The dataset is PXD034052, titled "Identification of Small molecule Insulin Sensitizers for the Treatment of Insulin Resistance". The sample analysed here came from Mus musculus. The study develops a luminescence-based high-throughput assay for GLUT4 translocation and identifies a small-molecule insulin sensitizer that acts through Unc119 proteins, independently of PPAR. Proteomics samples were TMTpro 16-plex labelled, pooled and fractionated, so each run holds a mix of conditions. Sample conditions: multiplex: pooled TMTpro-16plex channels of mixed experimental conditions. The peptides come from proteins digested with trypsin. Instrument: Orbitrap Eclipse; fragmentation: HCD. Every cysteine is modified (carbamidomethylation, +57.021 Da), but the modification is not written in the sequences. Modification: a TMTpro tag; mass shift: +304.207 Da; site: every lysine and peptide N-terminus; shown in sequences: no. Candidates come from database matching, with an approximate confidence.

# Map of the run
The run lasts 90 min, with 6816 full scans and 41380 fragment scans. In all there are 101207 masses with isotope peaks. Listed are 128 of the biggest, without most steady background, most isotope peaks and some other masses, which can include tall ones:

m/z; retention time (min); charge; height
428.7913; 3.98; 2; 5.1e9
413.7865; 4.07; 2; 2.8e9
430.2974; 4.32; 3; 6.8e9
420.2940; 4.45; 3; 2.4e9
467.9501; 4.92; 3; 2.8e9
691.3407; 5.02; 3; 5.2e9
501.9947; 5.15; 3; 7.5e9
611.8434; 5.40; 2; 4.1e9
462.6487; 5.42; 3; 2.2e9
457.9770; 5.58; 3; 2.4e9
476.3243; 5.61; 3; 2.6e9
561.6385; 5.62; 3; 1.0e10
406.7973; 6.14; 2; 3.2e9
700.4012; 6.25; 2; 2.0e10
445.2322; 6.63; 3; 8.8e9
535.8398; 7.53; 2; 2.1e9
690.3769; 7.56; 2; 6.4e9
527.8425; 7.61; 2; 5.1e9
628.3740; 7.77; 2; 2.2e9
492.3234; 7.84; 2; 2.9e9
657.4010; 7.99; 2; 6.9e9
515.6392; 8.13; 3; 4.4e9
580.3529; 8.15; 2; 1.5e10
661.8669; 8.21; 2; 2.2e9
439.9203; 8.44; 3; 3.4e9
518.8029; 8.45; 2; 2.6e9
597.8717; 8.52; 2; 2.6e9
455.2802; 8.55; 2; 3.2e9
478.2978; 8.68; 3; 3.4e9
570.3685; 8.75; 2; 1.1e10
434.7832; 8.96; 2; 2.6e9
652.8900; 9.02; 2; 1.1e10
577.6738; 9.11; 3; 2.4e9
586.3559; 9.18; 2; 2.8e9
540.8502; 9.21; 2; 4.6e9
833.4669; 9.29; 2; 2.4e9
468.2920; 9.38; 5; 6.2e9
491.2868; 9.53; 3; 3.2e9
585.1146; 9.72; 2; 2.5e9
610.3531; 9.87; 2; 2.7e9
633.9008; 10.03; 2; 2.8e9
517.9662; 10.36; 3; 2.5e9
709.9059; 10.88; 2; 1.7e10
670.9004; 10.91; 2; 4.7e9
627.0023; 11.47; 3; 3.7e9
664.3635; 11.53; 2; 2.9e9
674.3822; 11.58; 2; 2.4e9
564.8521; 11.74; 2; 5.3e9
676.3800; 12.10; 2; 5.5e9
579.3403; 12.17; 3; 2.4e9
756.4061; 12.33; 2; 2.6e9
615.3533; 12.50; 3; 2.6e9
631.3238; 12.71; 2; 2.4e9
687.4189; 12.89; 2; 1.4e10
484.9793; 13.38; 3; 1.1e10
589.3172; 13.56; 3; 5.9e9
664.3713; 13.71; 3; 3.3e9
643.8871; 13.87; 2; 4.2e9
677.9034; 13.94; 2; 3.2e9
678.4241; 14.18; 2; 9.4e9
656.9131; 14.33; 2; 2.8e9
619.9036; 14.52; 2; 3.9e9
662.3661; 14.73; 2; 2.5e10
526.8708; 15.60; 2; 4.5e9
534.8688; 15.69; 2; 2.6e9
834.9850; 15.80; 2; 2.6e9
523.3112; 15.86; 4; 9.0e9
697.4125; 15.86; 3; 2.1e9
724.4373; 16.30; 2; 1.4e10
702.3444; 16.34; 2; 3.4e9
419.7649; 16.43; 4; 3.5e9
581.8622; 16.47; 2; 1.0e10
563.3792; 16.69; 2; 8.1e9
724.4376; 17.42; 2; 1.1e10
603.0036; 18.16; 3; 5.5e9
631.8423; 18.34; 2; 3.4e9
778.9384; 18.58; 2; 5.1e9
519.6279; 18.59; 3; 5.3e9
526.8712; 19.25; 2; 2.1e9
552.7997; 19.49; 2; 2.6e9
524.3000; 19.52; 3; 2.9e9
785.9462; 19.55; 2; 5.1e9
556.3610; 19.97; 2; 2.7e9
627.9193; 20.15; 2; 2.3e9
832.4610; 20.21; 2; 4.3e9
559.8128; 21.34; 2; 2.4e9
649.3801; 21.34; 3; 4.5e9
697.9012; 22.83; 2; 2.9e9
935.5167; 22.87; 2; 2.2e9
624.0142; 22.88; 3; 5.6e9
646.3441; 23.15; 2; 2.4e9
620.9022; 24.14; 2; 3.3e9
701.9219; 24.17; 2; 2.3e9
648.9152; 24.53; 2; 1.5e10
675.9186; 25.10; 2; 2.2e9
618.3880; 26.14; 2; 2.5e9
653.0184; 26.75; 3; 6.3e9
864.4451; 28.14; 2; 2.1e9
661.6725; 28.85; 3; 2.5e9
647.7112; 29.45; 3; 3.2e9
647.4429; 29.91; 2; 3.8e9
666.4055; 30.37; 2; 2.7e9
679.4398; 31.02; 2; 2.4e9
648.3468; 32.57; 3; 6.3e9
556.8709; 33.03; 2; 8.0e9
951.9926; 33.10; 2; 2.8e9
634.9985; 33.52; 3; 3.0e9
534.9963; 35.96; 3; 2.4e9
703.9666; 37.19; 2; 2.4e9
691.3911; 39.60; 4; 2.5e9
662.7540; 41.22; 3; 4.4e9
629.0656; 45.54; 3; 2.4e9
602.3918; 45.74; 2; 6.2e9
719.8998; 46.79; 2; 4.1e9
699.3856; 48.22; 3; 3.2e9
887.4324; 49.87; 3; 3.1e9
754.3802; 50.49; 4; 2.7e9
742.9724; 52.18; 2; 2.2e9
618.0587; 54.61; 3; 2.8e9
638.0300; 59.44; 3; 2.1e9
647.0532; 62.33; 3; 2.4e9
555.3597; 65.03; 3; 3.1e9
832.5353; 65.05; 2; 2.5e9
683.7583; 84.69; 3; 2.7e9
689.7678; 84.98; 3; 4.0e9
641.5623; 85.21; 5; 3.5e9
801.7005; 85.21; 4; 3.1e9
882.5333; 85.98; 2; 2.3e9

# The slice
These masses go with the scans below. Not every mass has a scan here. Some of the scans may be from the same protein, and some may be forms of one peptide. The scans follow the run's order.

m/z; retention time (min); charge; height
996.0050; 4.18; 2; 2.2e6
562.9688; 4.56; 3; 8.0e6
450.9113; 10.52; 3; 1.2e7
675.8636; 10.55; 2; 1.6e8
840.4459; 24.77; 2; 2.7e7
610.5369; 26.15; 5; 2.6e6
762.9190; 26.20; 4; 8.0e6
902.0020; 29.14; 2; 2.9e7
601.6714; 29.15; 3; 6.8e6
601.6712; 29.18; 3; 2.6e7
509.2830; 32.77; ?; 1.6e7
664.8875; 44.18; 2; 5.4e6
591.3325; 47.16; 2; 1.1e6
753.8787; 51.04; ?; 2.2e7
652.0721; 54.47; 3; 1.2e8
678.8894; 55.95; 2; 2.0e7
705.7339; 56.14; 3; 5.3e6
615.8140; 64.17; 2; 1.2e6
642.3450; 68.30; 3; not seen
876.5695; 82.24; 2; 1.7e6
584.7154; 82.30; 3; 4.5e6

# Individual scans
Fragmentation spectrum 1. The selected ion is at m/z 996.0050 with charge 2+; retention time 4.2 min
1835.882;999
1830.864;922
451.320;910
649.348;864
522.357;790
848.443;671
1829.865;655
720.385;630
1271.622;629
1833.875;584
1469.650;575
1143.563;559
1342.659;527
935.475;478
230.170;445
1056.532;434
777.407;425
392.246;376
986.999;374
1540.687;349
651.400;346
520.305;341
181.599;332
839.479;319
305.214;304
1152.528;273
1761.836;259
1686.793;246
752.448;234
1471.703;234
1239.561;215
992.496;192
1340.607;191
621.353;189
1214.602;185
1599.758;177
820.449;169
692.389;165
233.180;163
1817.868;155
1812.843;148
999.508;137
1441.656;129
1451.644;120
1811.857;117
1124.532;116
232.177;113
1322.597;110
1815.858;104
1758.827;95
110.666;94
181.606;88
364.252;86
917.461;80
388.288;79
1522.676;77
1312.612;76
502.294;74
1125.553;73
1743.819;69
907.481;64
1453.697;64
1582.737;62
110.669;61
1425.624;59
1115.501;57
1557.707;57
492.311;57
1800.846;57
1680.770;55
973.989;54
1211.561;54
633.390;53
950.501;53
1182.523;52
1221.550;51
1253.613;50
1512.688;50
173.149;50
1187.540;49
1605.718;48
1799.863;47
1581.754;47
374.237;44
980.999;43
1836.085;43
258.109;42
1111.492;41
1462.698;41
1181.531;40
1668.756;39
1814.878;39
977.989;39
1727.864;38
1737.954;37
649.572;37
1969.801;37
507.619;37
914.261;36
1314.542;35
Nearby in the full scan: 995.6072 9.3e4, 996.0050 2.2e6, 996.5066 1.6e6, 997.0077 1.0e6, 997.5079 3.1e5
Proposed sequence: SQEAGASGCSTEAK, 99%
Fragment ions: {"258.109": "internal-QE", "305.214": "cleaved tag", "364.252": "a1", "392.246": "b1", "451.320": "y1", "492.311": "a2", "502.294": "b2-H2O", "520.305": "b2", "522.357": "y2", "621.353": "a3", "633.390": "y3-H2O", "649.348": "b3", "651.400": "y3", "692.389": "a4", "720.385": "b4", "752.448": "y4", "777.407": "b5", "820.449": "a6", "839.479": "y5", "848.443": "b6", "907.481": "a7", "917.461": "b7-H2O", "935.475": "b7", "986.999": "precursor-H2O(2+)", "992.496": "b8", "999.508": "y6", "1056.532": "y7", "1124.532": "a9", "1125.553": "y8-H2O", "1143.563": "y8", "1152.528": "b9", "1211.561": "a10", "1214.602": "y9", "1221.550": "b10-H2O", "1239.561": "b10", "1253.613": "y10-H2O", "1271.622": "y10", "1312.612": "a11", "1322.597": "b11-H2O", "1340.607": "b11", "1342.659": "y11", "1441.656": "a12", "1451.644": "b12-H2O", "1453.697": "y12-H2O", "1469.650": "b12", "1471.703": "y12", "1512.688": "a13", "1522.676": "b13-H2O", "1540.687": "b13", "1581.754": "y13-H2O", "1582.737": "y13-NH3", "1599.758": "y13"}

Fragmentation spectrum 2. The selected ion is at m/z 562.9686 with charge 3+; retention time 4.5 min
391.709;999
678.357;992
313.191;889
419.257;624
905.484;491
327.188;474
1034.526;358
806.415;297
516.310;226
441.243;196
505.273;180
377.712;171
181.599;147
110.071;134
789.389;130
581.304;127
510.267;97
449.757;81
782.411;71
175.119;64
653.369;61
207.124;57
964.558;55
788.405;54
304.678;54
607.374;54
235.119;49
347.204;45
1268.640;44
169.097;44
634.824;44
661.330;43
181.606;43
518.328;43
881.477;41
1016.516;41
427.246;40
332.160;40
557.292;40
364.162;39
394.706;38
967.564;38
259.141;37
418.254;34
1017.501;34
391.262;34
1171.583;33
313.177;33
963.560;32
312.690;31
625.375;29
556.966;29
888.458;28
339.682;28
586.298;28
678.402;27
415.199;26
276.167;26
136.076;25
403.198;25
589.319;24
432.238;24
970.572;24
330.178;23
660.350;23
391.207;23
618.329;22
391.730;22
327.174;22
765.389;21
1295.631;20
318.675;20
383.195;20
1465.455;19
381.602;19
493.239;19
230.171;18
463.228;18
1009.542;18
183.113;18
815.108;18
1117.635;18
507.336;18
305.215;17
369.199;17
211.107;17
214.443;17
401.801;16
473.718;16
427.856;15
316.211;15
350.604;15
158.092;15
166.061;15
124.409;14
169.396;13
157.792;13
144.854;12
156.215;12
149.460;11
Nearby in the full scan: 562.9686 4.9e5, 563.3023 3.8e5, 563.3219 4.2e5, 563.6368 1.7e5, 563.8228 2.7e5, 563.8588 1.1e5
Proposed sequence: NPHEVQPAYATR, 99%
Fragment ions: {"110.071": "immonium H", "136.076": "immonium Y", "158.092": "y1-NH3", "169.097": "internal-PA", "175.119": "y1", "207.124": "internal-PH-CO", "235.119": "internal-PH", "259.141": "y2-NH3", "276.167": "y2", "305.215": "cleaved tag", "318.675": "b3-NH3(2+)", "327.188": "b3(2+)", "330.178": "y3-NH3", "332.160": "internal-PAY", "339.682": "y6(2+)", "347.204": "y3", "364.162": "internal-PHE", "383.195": "b4-NH3(2+)", "391.262": "a1", "391.709": "b4(2+)", "394.706": "y7-H2O(2+)", "403.198": "internal-PAYA", "419.257": "b1", "432.238": "b5-H2O(2+)", "441.243": "b5(2+)", "463.228": "internal-PHEV", "493.239": "y4-NH3", "505.273": "b6(2+)", "510.267": "y4", "516.310": "b2", "556.966": "precursor-H2O(3+)", "557.292": "precursor-NH3(3+)", "581.304": "y5", "586.298": "y10(2+)", "589.319": "b8(2+)", "625.375": "a3", "634.824": "y11(2+)", "653.369": "b3", "660.350": "y6-H2O", "661.330": "y6-NH3", "678.357": "y6", "765.389": "b4-NH3", "782.411": "b4", "788.405": "y7-H2O", "789.389": "y7-NH3", "806.415": "y7", "881.477": "b5", "888.458": "y8-NH3", "905.484": "y8", "1009.542": "b6", "1016.516": "y9-H2O", "1017.501": "y9-NH3", "1034.526": "y9", "1171.583": "y10", "1268.640": "y11"}

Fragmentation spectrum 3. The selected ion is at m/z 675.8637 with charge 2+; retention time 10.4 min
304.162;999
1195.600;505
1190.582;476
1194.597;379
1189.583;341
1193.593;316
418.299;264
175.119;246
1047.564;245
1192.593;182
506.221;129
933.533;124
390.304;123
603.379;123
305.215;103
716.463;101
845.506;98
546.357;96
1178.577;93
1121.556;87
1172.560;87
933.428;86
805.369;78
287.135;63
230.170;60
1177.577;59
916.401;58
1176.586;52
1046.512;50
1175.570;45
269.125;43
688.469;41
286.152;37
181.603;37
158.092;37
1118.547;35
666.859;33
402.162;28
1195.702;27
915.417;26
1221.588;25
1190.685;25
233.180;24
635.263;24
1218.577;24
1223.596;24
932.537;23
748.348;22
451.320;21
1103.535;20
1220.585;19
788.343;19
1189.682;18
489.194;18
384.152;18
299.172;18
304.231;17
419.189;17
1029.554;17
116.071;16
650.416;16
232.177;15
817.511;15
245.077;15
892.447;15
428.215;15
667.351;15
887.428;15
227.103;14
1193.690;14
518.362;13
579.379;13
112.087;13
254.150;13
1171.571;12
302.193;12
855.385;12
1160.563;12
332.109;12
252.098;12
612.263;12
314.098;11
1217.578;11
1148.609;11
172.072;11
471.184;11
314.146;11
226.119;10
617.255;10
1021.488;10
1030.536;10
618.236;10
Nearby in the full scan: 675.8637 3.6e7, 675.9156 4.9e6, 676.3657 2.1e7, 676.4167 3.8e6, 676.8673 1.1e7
Proposed sequence: LQGLESDER, 99%
Fragment ions: {"112.087": "immonium R-NH3", "158.092": "y1-NH3", "175.119": "y1", "245.077": "internal-DE", "286.152": "y2-H2O", "287.135": "y2-NH3", "299.172": "internal-QGL", "304.162": "y2", "305.215": "cleaved tag", "314.098": "internal-ESD-H2O", "332.109": "internal-ESD", "390.304": "a1", "402.162": "y3-NH3", "418.299": "b1", "419.189": "y3", "428.215": "internal-QGLE", "489.194": "y4-NH3", "506.221": "y4", "518.362": "a2", "546.357": "b2", "603.379": "b3", "617.255": "y5-H2O", "618.236": "y5-NH3", "635.263": "y5", "666.859": "precursor-H2O(2+)", "667.351": "precursor-NH3(2+)", "688.469": "a4", "716.463": "b4", "748.348": "y6", "788.343": "y7-NH3", "805.369": "y7", "817.511": "a5", "845.506": "b5", "915.417": "y8-H2O", "916.401": "y8-NH3", "932.537": "b6", "933.428": "y8", "1029.554": "b7-H2O", "1030.536": "b7-NH3", "1047.564": "b7"}

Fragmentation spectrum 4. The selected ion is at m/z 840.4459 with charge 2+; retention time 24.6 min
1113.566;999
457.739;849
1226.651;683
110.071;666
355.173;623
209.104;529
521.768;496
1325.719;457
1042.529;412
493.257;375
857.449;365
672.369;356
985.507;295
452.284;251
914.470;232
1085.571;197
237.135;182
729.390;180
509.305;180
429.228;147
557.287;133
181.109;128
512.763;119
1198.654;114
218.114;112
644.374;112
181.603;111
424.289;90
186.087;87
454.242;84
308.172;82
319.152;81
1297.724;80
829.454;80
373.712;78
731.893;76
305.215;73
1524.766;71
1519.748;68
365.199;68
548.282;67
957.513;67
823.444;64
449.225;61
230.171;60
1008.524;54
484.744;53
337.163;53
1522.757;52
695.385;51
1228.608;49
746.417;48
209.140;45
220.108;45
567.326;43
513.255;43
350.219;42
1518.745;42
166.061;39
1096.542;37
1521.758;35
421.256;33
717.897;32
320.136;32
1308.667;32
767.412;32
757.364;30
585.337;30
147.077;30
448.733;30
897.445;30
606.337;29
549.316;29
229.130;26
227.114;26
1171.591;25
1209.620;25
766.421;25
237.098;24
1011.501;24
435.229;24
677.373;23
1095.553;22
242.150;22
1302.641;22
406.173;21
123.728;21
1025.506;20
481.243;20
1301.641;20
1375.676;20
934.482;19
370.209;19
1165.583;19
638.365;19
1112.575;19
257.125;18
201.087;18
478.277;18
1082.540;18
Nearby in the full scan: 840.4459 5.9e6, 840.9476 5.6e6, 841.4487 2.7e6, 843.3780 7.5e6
Proposed sequence: FGYGQGAGALVHAQ, 99%
Fragment ions: {"110.071": "immonium H", "147.077": "y1", "181.109": "internal-HA-CO", "186.087": "internal-GQ", "201.087": "y2-NH3", "209.104": "internal-HA", "209.140": "internal-VH-CO", "218.114": "y2", "237.135": "internal-VH", "242.150": "internal-GAL", "257.125": "internal-QGA", "305.215": "cleaved tag", "308.172": "internal-VHA", "337.163": "y3-H2O", "350.219": "internal-LVH", "355.173": "y3", "406.173": "internal-GYGQ", "421.256": "internal-ALVH", "424.289": "a1", "452.284": "b1", "454.242": "y4", "509.305": "b2", "567.326": "y5", "638.365": "y6", "644.374": "a3", "672.369": "b3", "695.385": "y7", "729.390": "b4", "731.893": "b12(2+)", "766.421": "y8", "767.412": "b13(2+)", "823.444": "y9", "829.454": "a5", "857.449": "b5", "897.445": "b6-NH3", "914.470": "b6", "934.482": "y10-NH3", "957.513": "a7", "985.507": "b7", "1008.524": "y11", "1025.506": "b8-NH3", "1042.529": "b8", "1085.571": "a9", "1095.553": "b9-H2O", "1096.542": "b9-NH3", "1113.566": "b9", "1171.591": "y12", "1198.654": "a10", "1209.620": "b10-NH3", "1226.651": "b10", "1228.608": "y13", "1297.724": "a11", "1325.719": "b11"}

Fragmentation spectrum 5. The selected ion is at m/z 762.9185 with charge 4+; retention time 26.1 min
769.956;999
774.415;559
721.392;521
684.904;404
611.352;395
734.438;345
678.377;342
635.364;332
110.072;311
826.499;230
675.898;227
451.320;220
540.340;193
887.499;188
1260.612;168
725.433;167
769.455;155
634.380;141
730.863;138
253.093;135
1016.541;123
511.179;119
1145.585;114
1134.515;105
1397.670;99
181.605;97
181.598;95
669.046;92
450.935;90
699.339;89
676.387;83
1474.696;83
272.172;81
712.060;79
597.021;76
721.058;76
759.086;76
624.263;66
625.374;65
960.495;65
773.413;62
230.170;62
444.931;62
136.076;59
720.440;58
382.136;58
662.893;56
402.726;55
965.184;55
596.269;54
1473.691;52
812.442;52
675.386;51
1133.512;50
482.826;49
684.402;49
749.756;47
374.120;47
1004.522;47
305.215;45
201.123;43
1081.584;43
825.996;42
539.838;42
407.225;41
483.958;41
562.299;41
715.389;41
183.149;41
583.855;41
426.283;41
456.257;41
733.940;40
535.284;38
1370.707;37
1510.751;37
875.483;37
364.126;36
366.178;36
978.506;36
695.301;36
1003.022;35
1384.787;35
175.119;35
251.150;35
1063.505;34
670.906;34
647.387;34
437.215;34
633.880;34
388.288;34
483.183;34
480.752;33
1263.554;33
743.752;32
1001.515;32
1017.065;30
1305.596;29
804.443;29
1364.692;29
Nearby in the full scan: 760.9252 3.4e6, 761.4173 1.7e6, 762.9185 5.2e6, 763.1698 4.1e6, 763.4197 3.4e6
Proposed sequence: KNLDSTTVAIHDEEIYCK, 99%
Fragment ions: {"110.072": "immonium H", "136.076": "immonium Y", "201.123": "internal-TV", "251.150": "internal-IH", "253.093": "internal-HD", "305.215": "cleaved tag", "364.126": "internal-HDE-H2O", "366.178": "internal-IHD", "374.120": "internal-DEE", "382.136": "internal-HDE", "426.283": "b2(2+)", "437.215": "internal-AIHD", "451.320": "y1", "482.826": "b3(2+)", "511.179": "internal-HDEE", "540.340": "b4(2+)", "583.855": "b5(2+)", "597.021": "b11(3+)", "611.352": "y2", "625.374": "b6-H2O(2+)", "634.380": "b6(2+)", "635.364": "b12(3+)", "675.898": "b7-H2O(2+)", "676.387": "b7-NH3(2+)", "678.377": "b13(3+)", "684.904": "b7(2+)", "699.339": "y8(2+)", "721.392": "b14(3+)", "725.433": "b8-H2O(2+)", "734.438": "b8(2+)", "759.086": "b15(3+)", "769.956": "b9(2+)", "774.415": "y3", "826.499": "b10(2+)", "887.499": "y4", "1016.541": "y5", "1017.065": "b13(2+)", "1081.584": "b14(2+)", "1145.585": "y6", "1260.612": "y7", "1397.670": "y8", "1510.751": "y9"}

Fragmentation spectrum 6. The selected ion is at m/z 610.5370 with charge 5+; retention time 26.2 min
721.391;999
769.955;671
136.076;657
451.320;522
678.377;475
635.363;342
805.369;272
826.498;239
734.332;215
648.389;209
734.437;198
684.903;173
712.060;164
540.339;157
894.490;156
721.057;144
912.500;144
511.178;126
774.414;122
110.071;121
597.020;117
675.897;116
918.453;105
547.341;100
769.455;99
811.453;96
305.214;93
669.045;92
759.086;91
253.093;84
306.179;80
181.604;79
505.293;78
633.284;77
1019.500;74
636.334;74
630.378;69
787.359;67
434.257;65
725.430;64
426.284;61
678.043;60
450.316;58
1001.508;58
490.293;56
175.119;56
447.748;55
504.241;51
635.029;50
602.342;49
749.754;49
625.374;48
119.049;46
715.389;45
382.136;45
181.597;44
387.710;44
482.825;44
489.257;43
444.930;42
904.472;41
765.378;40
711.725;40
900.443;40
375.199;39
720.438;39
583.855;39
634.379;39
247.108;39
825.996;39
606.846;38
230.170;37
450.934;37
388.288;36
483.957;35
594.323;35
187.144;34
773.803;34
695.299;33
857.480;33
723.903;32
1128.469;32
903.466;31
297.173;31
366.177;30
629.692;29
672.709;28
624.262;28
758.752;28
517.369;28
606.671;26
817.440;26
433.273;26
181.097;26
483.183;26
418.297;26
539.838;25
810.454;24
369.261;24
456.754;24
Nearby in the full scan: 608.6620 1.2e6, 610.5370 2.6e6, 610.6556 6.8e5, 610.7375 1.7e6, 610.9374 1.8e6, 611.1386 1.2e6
The same neutral mass as scan 5, at another charge and at about the same time. The peaks in common include that scan's b10(2+), b11(3+), b12(3+), b13(3+), b14(3+), b15(3+), y1 and y3.
Proposed sequence: KNLDSTTVAIHDEEIYCK, 99%
Fragment ions: {"110.071": "immonium H", "136.076": "immonium Y", "253.093": "internal-HD", "305.214": "cleaved tag", "306.179": "y2(2+)", "366.177": "internal-IHD", "369.261": "b1(2+)", "382.136": "internal-HDE", "387.710": "y3(2+)", "426.284": "b2(2+)", "451.320": "y1", "482.825": "b3(2+)", "511.178": "internal-HDEE", "540.339": "b4(2+)", "583.855": "b5(2+)", "594.323": "y2-NH3", "597.020": "b11(3+)", "625.374": "b6-H2O(2+)", "634.379": "b6(2+)", "635.363": "b12(3+)", "675.897": "b7-H2O(2+)", "678.377": "b13(3+)", "684.903": "b7(2+)", "721.391": "b14(3+)", "725.430": "b8-H2O(2+)", "734.437": "b8(2+)", "759.086": "b15(3+)", "769.955": "b9(2+)", "774.414": "y3", "826.498": "b10(2+)"}

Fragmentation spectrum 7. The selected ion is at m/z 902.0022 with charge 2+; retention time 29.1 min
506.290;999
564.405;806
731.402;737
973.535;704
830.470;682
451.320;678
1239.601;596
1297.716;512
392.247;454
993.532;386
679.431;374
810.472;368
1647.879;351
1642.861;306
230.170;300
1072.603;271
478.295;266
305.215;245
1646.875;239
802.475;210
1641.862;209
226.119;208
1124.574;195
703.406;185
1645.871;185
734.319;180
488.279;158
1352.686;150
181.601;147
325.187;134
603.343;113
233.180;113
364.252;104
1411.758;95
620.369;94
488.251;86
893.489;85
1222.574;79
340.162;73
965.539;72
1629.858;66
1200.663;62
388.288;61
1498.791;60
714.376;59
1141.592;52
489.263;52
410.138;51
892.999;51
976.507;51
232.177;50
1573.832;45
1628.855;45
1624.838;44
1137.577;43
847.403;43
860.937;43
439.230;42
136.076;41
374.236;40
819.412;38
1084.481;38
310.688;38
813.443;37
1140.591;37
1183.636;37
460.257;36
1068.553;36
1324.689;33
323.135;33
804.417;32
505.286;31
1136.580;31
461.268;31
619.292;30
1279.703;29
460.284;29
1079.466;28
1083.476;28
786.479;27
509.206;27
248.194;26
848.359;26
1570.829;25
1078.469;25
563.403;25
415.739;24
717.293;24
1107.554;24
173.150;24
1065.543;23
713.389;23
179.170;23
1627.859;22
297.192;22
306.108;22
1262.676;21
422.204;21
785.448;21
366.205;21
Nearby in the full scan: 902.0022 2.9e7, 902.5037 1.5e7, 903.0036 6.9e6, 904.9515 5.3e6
Proposed sequence: SNPQVYMDIK, 99%
Fragment ions: {"136.076": "immonium Y", "226.119": "internal-PQ", "305.215": "cleaved tag", "325.187": "internal-PQV", "340.162": "internal-NPQ", "364.252": "a1", "392.247": "b1", "410.138": "internal-YMD", "439.230": "internal-NPQV", "451.320": "y1", "478.295": "a2", "488.251": "internal-PQVY", "488.279": "b2-H2O", "489.263": "b2-NH3", "506.290": "b2", "509.206": "internal-VYMD", "564.405": "y2", "603.343": "b3", "619.292": "internal-PQVYM", "679.431": "y3", "703.406": "a4", "713.389": "b4-H2O", "714.376": "b4-NH3", "731.402": "b4", "734.319": "internal-PQVYMD", "802.475": "a5", "810.472": "y4", "813.443": "b5-NH3", "830.470": "b5", "892.999": "precursor-H2O(2+)", "893.489": "precursor-NH3(2+)", "965.539": "a6", "973.535": "y5", "976.507": "b6-NH3", "993.532": "b6", "1072.603": "y6", "1107.554": "b7-NH3", "1124.574": "b7", "1183.636": "y7-NH3", "1200.663": "y7", "1222.574": "b8-NH3", "1239.601": "b8", "1279.703": "y8-H2O", "1297.716": "y8", "1324.689": "a9", "1352.686": "b9", "1411.758": "y9"}

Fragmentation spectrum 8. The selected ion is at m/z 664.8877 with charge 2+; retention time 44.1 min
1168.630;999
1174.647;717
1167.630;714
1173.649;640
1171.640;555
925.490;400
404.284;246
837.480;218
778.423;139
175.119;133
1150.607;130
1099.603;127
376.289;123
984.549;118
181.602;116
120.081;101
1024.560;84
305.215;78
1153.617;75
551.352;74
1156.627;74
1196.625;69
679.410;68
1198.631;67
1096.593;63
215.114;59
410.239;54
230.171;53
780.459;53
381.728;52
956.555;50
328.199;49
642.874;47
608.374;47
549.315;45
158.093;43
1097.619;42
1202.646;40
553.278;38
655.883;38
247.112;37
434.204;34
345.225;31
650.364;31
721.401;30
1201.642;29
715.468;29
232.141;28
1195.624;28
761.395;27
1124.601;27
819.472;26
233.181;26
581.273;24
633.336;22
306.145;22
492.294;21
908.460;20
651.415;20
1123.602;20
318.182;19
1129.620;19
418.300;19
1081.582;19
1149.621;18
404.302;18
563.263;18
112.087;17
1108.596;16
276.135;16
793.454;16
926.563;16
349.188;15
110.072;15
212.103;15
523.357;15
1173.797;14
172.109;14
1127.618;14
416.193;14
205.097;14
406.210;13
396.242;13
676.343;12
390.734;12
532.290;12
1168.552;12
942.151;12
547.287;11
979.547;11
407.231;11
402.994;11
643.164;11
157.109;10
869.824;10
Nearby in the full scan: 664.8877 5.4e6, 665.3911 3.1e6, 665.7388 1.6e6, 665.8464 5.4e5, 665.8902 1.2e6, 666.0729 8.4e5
Proposed sequence: VFGATGFLGR, 99%
Fragment ions: {"112.087": "immonium R-NH3", "120.081": "immonium F", "157.109": "y1-H2O", "158.093": "y1-NH3", "175.119": "y1", "215.114": "y2-NH3", "232.141": "y2", "276.135": "internal-FGA", "305.215": "cleaved tag", "306.145": "internal-TGF", "318.182": "internal-GFL", "328.199": "y3-NH3", "345.225": "y3", "376.289": "a1", "404.284": "b1", "492.294": "y4", "523.357": "a2", "532.290": "y5-NH3", "549.315": "y5", "551.352": "b2", "608.374": "b3", "633.336": "y6-NH3", "650.364": "y6", "651.415": "a4", "655.883": "precursor-H2O(2+)", "679.410": "b4", "721.401": "y7", "761.395": "y8-NH3", "778.423": "y8", "780.459": "b5", "819.472": "b6-H2O", "837.480": "b6", "908.460": "y9-NH3", "925.490": "y9", "956.555": "a7", "984.549": "b7"}

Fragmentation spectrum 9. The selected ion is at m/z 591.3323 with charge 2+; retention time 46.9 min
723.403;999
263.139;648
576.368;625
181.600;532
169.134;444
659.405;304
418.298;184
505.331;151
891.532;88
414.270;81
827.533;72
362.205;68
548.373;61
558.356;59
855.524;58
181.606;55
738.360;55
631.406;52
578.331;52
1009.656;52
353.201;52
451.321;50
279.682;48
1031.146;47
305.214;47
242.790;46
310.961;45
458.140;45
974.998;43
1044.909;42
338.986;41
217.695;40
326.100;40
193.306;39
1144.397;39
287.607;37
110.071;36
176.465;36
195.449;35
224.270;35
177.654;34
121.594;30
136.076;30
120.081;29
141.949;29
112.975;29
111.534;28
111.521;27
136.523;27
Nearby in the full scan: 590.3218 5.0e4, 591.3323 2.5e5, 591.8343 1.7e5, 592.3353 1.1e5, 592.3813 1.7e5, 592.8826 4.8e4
Proposed sequence: LSAM[Oxidation]PVPF, 99%
Fragment ions: {"120.081": "immonium F", "263.139": "y2", "305.214": "cleaved tag", "362.205": "y3", "418.298": "b1", "505.331": "b2", "548.373": "a3", "558.356": "b3-H2O", "576.368": "b3", "659.405": "b4-CH4SO", "723.403": "b4", "855.524": "b6-CH4SO"}

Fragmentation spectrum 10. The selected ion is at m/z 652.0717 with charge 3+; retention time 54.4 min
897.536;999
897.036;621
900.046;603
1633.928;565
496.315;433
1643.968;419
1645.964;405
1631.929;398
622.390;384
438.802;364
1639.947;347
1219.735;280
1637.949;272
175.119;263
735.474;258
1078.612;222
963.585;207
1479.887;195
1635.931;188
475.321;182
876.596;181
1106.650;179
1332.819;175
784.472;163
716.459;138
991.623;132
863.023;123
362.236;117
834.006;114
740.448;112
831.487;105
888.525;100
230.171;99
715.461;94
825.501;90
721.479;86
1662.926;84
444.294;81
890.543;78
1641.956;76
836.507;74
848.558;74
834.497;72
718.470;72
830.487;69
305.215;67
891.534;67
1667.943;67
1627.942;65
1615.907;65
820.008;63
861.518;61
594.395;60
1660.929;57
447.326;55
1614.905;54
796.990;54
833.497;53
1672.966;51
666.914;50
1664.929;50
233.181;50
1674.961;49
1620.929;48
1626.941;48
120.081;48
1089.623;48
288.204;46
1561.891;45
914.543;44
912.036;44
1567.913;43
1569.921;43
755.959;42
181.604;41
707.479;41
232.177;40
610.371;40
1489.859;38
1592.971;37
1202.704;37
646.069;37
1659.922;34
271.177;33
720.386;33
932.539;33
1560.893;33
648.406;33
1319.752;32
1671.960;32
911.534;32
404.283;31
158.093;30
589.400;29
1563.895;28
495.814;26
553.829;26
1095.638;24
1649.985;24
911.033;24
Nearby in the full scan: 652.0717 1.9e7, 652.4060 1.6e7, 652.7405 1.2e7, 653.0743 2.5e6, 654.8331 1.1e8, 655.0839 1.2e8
Proposed sequence: GLFIIDDKGVLR, 99%
Fragment ions: {"120.081": "immonium F", "158.093": "y1-NH3", "175.119": "y1", "271.177": "y2-NH3", "288.204": "y2", "305.215": "cleaved tag", "362.236": "b1", "438.802": "y5(2+)", "444.294": "y4", "447.326": "a2", "475.321": "b2", "496.315": "y6(2+)", "553.829": "y7(2+)", "589.400": "internal-KGV", "594.395": "a3", "610.371": "y8(2+)", "622.390": "b3", "646.069": "precursor-H2O(3+)", "666.914": "y9(2+)", "707.479": "a4", "720.386": "internal-DDKG", "735.474": "b4", "740.448": "y10(2+)", "755.959": "b8(2+)", "784.472": "b9(2+)", "796.990": "y11(2+)", "825.501": "b10-NH3(2+)", "834.006": "b10(2+)", "848.558": "b5", "876.596": "y5", "890.543": "b11(2+)", "963.585": "b6", "991.623": "y6", "1078.612": "b7", "1089.623": "y7-NH3", "1106.650": "y7", "1202.704": "y8-NH3", "1219.735": "y8", "1332.819": "y9", "1479.887": "y10", "1592.971": "y11", "1649.985": "b10-NH3"}

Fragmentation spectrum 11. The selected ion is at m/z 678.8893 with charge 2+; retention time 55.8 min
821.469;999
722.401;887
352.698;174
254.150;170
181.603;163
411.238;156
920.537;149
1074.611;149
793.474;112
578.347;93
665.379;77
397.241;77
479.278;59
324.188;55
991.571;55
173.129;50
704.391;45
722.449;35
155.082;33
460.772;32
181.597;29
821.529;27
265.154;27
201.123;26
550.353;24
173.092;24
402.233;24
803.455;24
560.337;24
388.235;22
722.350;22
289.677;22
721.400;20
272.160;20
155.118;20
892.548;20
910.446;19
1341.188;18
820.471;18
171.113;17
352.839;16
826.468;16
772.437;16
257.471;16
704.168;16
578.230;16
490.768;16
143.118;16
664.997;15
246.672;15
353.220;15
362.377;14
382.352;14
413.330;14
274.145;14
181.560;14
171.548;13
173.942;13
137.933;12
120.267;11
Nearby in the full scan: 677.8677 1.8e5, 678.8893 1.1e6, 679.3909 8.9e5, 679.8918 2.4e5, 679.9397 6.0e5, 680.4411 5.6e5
Proposed sequence: SSVSGVVATVF, 99%
Fragment ions: {"143.118": "internal-VA-CO", "155.082": "internal-AT-H2O", "171.113": "internal-VA", "173.092": "internal-AT", "173.129": "internal-TV-CO", "201.123": "internal-TV", "254.150": "internal-VAT-H2O", "265.154": "y2", "272.160": "internal-VAT", "479.278": "b2", "550.353": "a3", "560.337": "b3-H2O", "578.347": "b3", "665.379": "b4", "704.391": "b5-H2O", "722.401": "b5", "793.474": "a6", "803.455": "b6-H2O", "821.469": "b6", "892.548": "a7", "920.537": "b7", "991.571": "b8", "1074.611": "b9-H2O"}

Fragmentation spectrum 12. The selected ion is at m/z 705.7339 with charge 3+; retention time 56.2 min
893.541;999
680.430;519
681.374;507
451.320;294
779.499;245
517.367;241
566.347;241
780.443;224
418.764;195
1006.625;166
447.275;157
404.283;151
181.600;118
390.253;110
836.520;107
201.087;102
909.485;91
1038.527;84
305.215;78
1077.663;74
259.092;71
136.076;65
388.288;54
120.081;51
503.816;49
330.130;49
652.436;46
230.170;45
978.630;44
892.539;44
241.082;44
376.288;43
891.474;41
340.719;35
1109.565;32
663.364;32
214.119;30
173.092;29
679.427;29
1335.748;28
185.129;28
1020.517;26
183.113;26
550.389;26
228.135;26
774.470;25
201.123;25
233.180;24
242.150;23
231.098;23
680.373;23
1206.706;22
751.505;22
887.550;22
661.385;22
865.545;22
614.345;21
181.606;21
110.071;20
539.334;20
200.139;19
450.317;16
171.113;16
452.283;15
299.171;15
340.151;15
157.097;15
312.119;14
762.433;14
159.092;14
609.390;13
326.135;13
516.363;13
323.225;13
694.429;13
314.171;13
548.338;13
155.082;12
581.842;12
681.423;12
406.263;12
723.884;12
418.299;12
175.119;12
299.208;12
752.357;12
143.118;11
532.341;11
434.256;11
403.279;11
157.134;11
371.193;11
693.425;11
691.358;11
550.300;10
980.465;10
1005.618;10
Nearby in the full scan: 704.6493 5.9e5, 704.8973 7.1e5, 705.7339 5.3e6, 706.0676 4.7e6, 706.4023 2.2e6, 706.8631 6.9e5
Proposed sequence: VLYVGGLAEEVDDK, 99%
Fragment ions: {"136.076": "immonium Y", "143.118": "internal-GL-CO", "157.097": "internal-VG", "157.134": "internal-LA-CO", "171.113": "internal-GL", "173.092": "internal-AE-CO", "185.129": "internal-LA", "201.087": "internal-AE", "214.119": "internal-VGG", "228.135": "internal-GGL", "231.098": "internal-EE-CO", "241.082": "internal-EE-H2O", "242.150": "internal-GLA", "259.092": "internal-EE", "299.171": "internal-GGLA", "305.215": "cleaved tag", "312.119": "internal-AEE-H2O", "314.171": "internal-LAE", "330.130": "internal-AEE", "371.193": "internal-GLAE", "376.288": "a1", "404.283": "b1", "451.320": "y1", "517.367": "b2", "548.338": "y2-H2O", "566.347": "y2", "652.436": "a3", "663.364": "y3-H2O", "680.430": "b3", "681.374": "y3", "751.505": "a4", "762.433": "y4-H2O", "779.499": "b4", "780.443": "y4", "836.520": "b5", "865.545": "a6", "891.474": "y5-H2O", "893.541": "b6", "909.485": "y5", "978.630": "a7", "1006.625": "b7", "1020.517": "y6-H2O", "1038.527": "y6", "1077.663": "b8", "1109.565": "y7", "1206.706": "b9", "1335.748": "b10"}

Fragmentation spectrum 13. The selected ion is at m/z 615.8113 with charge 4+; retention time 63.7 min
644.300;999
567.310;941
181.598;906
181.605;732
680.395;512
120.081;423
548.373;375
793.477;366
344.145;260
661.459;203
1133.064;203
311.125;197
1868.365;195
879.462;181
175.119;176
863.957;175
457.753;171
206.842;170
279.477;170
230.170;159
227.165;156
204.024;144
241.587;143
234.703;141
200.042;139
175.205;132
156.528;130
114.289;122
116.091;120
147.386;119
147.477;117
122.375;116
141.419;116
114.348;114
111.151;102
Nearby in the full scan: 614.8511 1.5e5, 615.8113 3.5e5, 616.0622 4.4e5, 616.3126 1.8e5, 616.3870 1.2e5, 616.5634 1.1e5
Proposed sequence: no confident match

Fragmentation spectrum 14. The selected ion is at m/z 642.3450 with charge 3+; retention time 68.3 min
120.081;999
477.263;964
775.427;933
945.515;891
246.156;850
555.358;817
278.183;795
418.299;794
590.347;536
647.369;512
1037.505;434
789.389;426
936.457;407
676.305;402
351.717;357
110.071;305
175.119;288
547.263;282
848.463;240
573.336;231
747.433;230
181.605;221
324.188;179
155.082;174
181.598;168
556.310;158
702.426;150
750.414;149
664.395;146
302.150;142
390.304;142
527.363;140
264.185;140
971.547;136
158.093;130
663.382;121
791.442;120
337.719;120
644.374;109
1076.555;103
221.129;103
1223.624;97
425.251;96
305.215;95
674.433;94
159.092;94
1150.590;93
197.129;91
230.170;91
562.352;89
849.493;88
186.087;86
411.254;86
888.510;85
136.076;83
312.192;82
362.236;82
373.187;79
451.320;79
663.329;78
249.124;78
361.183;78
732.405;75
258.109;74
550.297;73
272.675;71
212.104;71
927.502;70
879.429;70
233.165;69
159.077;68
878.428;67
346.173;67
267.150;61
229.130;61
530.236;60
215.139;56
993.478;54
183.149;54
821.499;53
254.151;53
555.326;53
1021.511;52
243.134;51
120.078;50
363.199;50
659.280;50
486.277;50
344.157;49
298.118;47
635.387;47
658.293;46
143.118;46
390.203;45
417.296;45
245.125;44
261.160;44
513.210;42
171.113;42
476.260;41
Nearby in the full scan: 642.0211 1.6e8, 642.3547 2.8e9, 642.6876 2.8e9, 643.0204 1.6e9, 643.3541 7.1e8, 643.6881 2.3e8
Proposed sequence: GDLGQLTFLEWDAR, 99%
Fragment ions: {"120.081": "immonium F", "143.118": "internal-LG-CO", "158.093": "y1-NH3", "159.092": "immonium W", "171.113": "internal-LG", "175.119": "y1", "186.087": "internal-GQ", "197.129": "internal-LT-H2O", "215.139": "internal-LT", "221.129": "internal-TF-CO", "229.130": "y2-NH3", "233.165": "internal-FL-CO", "243.134": "internal-LE", "246.156": "y2", "249.124": "internal-TF", "261.160": "internal-FL", "305.215": "cleaved tag", "344.157": "y3-NH3", "361.183": "y3", "362.236": "b1", "390.203": "internal-FLE", "477.263": "b2", "530.236": "y4-NH3", "547.263": "y4", "562.352": "a3", "590.347": "b3", "647.369": "b4", "658.293": "y5-H2O", "659.280": "y5-NH3", "676.305": "y5", "747.433": "a5", "775.427": "b5", "789.389": "y6", "888.510": "b6", "936.457": "y7", "971.547": "b7-H2O", "1037.505": "y8", "1150.590": "y9"}

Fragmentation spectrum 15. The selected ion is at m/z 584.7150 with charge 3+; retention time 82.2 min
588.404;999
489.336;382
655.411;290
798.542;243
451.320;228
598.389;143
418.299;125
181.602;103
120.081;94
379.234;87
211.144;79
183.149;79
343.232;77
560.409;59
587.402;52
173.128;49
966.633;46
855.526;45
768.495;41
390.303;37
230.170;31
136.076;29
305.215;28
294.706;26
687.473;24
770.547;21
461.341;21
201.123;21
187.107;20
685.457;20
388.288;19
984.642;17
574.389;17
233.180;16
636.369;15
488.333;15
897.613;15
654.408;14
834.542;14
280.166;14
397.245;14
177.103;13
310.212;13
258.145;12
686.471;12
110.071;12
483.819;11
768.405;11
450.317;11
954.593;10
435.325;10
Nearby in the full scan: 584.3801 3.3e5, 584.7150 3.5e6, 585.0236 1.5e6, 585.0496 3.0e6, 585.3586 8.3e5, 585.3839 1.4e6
Proposed sequence: LAVPLVSLGFK, 99%
Fragment ions: {"120.081": "immonium F", "173.128": "internal-SL-CO", "183.149": "internal-PL-CO", "187.107": "internal-VS", "201.123": "internal-SL", "211.144": "internal-PL", "258.145": "internal-SLG", "305.215": "cleaved tag", "310.212": "internal-VPL", "390.303": "a1", "397.245": "internal-PLVS", "418.299": "b1", "451.320": "y1", "461.341": "a2", "489.336": "b2", "560.409": "a3", "588.404": "b3", "598.389": "y2", "655.411": "y3", "685.457": "b4", "768.495": "y4", "770.547": "a5", "798.542": "b5", "855.526": "y5", "897.613": "b6", "954.593": "y6", "966.633": "b7-H2O", "984.642": "b7"}

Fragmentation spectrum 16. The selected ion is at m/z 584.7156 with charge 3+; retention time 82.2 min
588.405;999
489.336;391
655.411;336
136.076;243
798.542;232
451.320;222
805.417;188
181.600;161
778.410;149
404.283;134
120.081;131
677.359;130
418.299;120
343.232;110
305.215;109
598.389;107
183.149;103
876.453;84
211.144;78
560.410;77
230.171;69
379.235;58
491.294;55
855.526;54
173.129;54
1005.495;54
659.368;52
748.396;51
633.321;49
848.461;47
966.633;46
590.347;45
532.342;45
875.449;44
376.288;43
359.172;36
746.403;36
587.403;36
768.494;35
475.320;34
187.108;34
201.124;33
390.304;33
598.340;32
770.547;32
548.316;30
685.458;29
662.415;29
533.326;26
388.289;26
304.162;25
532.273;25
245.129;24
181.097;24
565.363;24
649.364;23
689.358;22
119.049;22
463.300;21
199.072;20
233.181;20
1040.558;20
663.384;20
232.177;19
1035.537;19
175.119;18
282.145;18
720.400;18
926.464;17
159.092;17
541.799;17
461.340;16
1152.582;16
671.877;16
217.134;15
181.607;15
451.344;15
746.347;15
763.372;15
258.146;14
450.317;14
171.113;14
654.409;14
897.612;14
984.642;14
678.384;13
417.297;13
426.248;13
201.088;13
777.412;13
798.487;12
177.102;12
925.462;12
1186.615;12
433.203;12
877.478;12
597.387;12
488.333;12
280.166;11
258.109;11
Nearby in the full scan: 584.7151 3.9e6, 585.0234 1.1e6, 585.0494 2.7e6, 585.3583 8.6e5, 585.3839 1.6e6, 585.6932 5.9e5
The same precursor as scan 15 and at about the same time. The peaks in common include that scan's b5, b6, b7, y1, y2, y3, y4 and y5.
Proposed sequence: LAVPLVSLGFK, 99%
Fragment ions: {"120.081": "immonium F", "171.113": "internal-AV", "173.129": "internal-SL-CO", "183.149": "internal-PL-CO", "187.108": "internal-VS", "201.124": "internal-SL", "211.144": "internal-PL", "258.146": "internal-SLG", "305.215": "cleaved tag", "390.304": "a1", "418.299": "b1", "451.320": "y1", "461.340": "a2", "489.336": "b2", "560.410": "a3", "588.405": "b3", "598.389": "y2", "655.411": "y3", "685.458": "b4", "768.494": "y4", "770.547": "a5", "798.542": "b5", "855.526": "y5", "897.612": "b6", "966.633": "b7-H2O", "984.642": "b7"}

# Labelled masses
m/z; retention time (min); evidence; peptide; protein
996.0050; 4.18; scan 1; SQEAGASGCSTEAK; Cep170
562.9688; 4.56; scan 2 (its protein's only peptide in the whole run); NPHEVQPAYATR; Egln1 (rests on one peptide)
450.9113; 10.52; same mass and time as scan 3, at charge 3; LQGLESDER; Prdx4
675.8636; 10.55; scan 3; LQGLESDER; Prdx4
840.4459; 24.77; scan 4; FGYGQGAGALVHAQ; Csrp2
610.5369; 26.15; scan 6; KNLDSTTVAIHDEEIYCK; Csrp2
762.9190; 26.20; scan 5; KNLDSTTVAIHDEEIYCK; Csrp2
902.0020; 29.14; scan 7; SNPQVYMDIK; Ppie
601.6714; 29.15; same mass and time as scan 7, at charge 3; SNPQVYMDIK; Ppie
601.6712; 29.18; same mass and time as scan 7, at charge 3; SNPQVYMDIK; Ppie
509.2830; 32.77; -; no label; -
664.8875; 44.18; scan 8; VFGATGFLGR; Ndufa9
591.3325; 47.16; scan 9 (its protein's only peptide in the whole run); LSAM[Oxidation]PVPF; Hmgn5 (rests on one peptide)
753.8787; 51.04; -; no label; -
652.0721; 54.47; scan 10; GLFIIDDKGVLR; Prdx4
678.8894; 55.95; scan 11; SSVSGVVATVF; Ndufa9
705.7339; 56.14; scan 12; VLYVGGLAEEVDDK; Ppie
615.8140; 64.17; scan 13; no label; -
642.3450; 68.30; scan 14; GDLGQLTFLEWDAR; Ndufa9
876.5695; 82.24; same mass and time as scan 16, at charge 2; LAVPLVSLGFK; Ndufa9
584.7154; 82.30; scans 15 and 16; LAVPLVSLGFK; Ndufa9

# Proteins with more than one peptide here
- Scans 3 and 10: 2 peptides of Peroxiredoxin-4 (Prdx4, O08807). These scans cover residues 38-46 and 204-215 of its 274 residues.
- Scans 4, 5 and 6: 2 peptides of Cysteine and glycine-rich protein 2 (Csrp2, P97314). These scans cover residues 42-59 and 180-193 of its 193 residues.
- Scans 7 and 12: 2 peptides of Peptidyl-prolyl cis-trans isomerase E (Ppie, Q9QZH3). These scans cover residues 7-20 and 138-147 of its 301 residues.
- Scans 8, 11, 14, 15 and 16: 4 peptides of NADH dehydrogenase [ubiquinone] 1 alpha subcomplex subunit 9, mitochondrial (Ndufa9, Q9DC69). These scans cover residues 49-67, 98-111 and 224-234 of its 377 residues.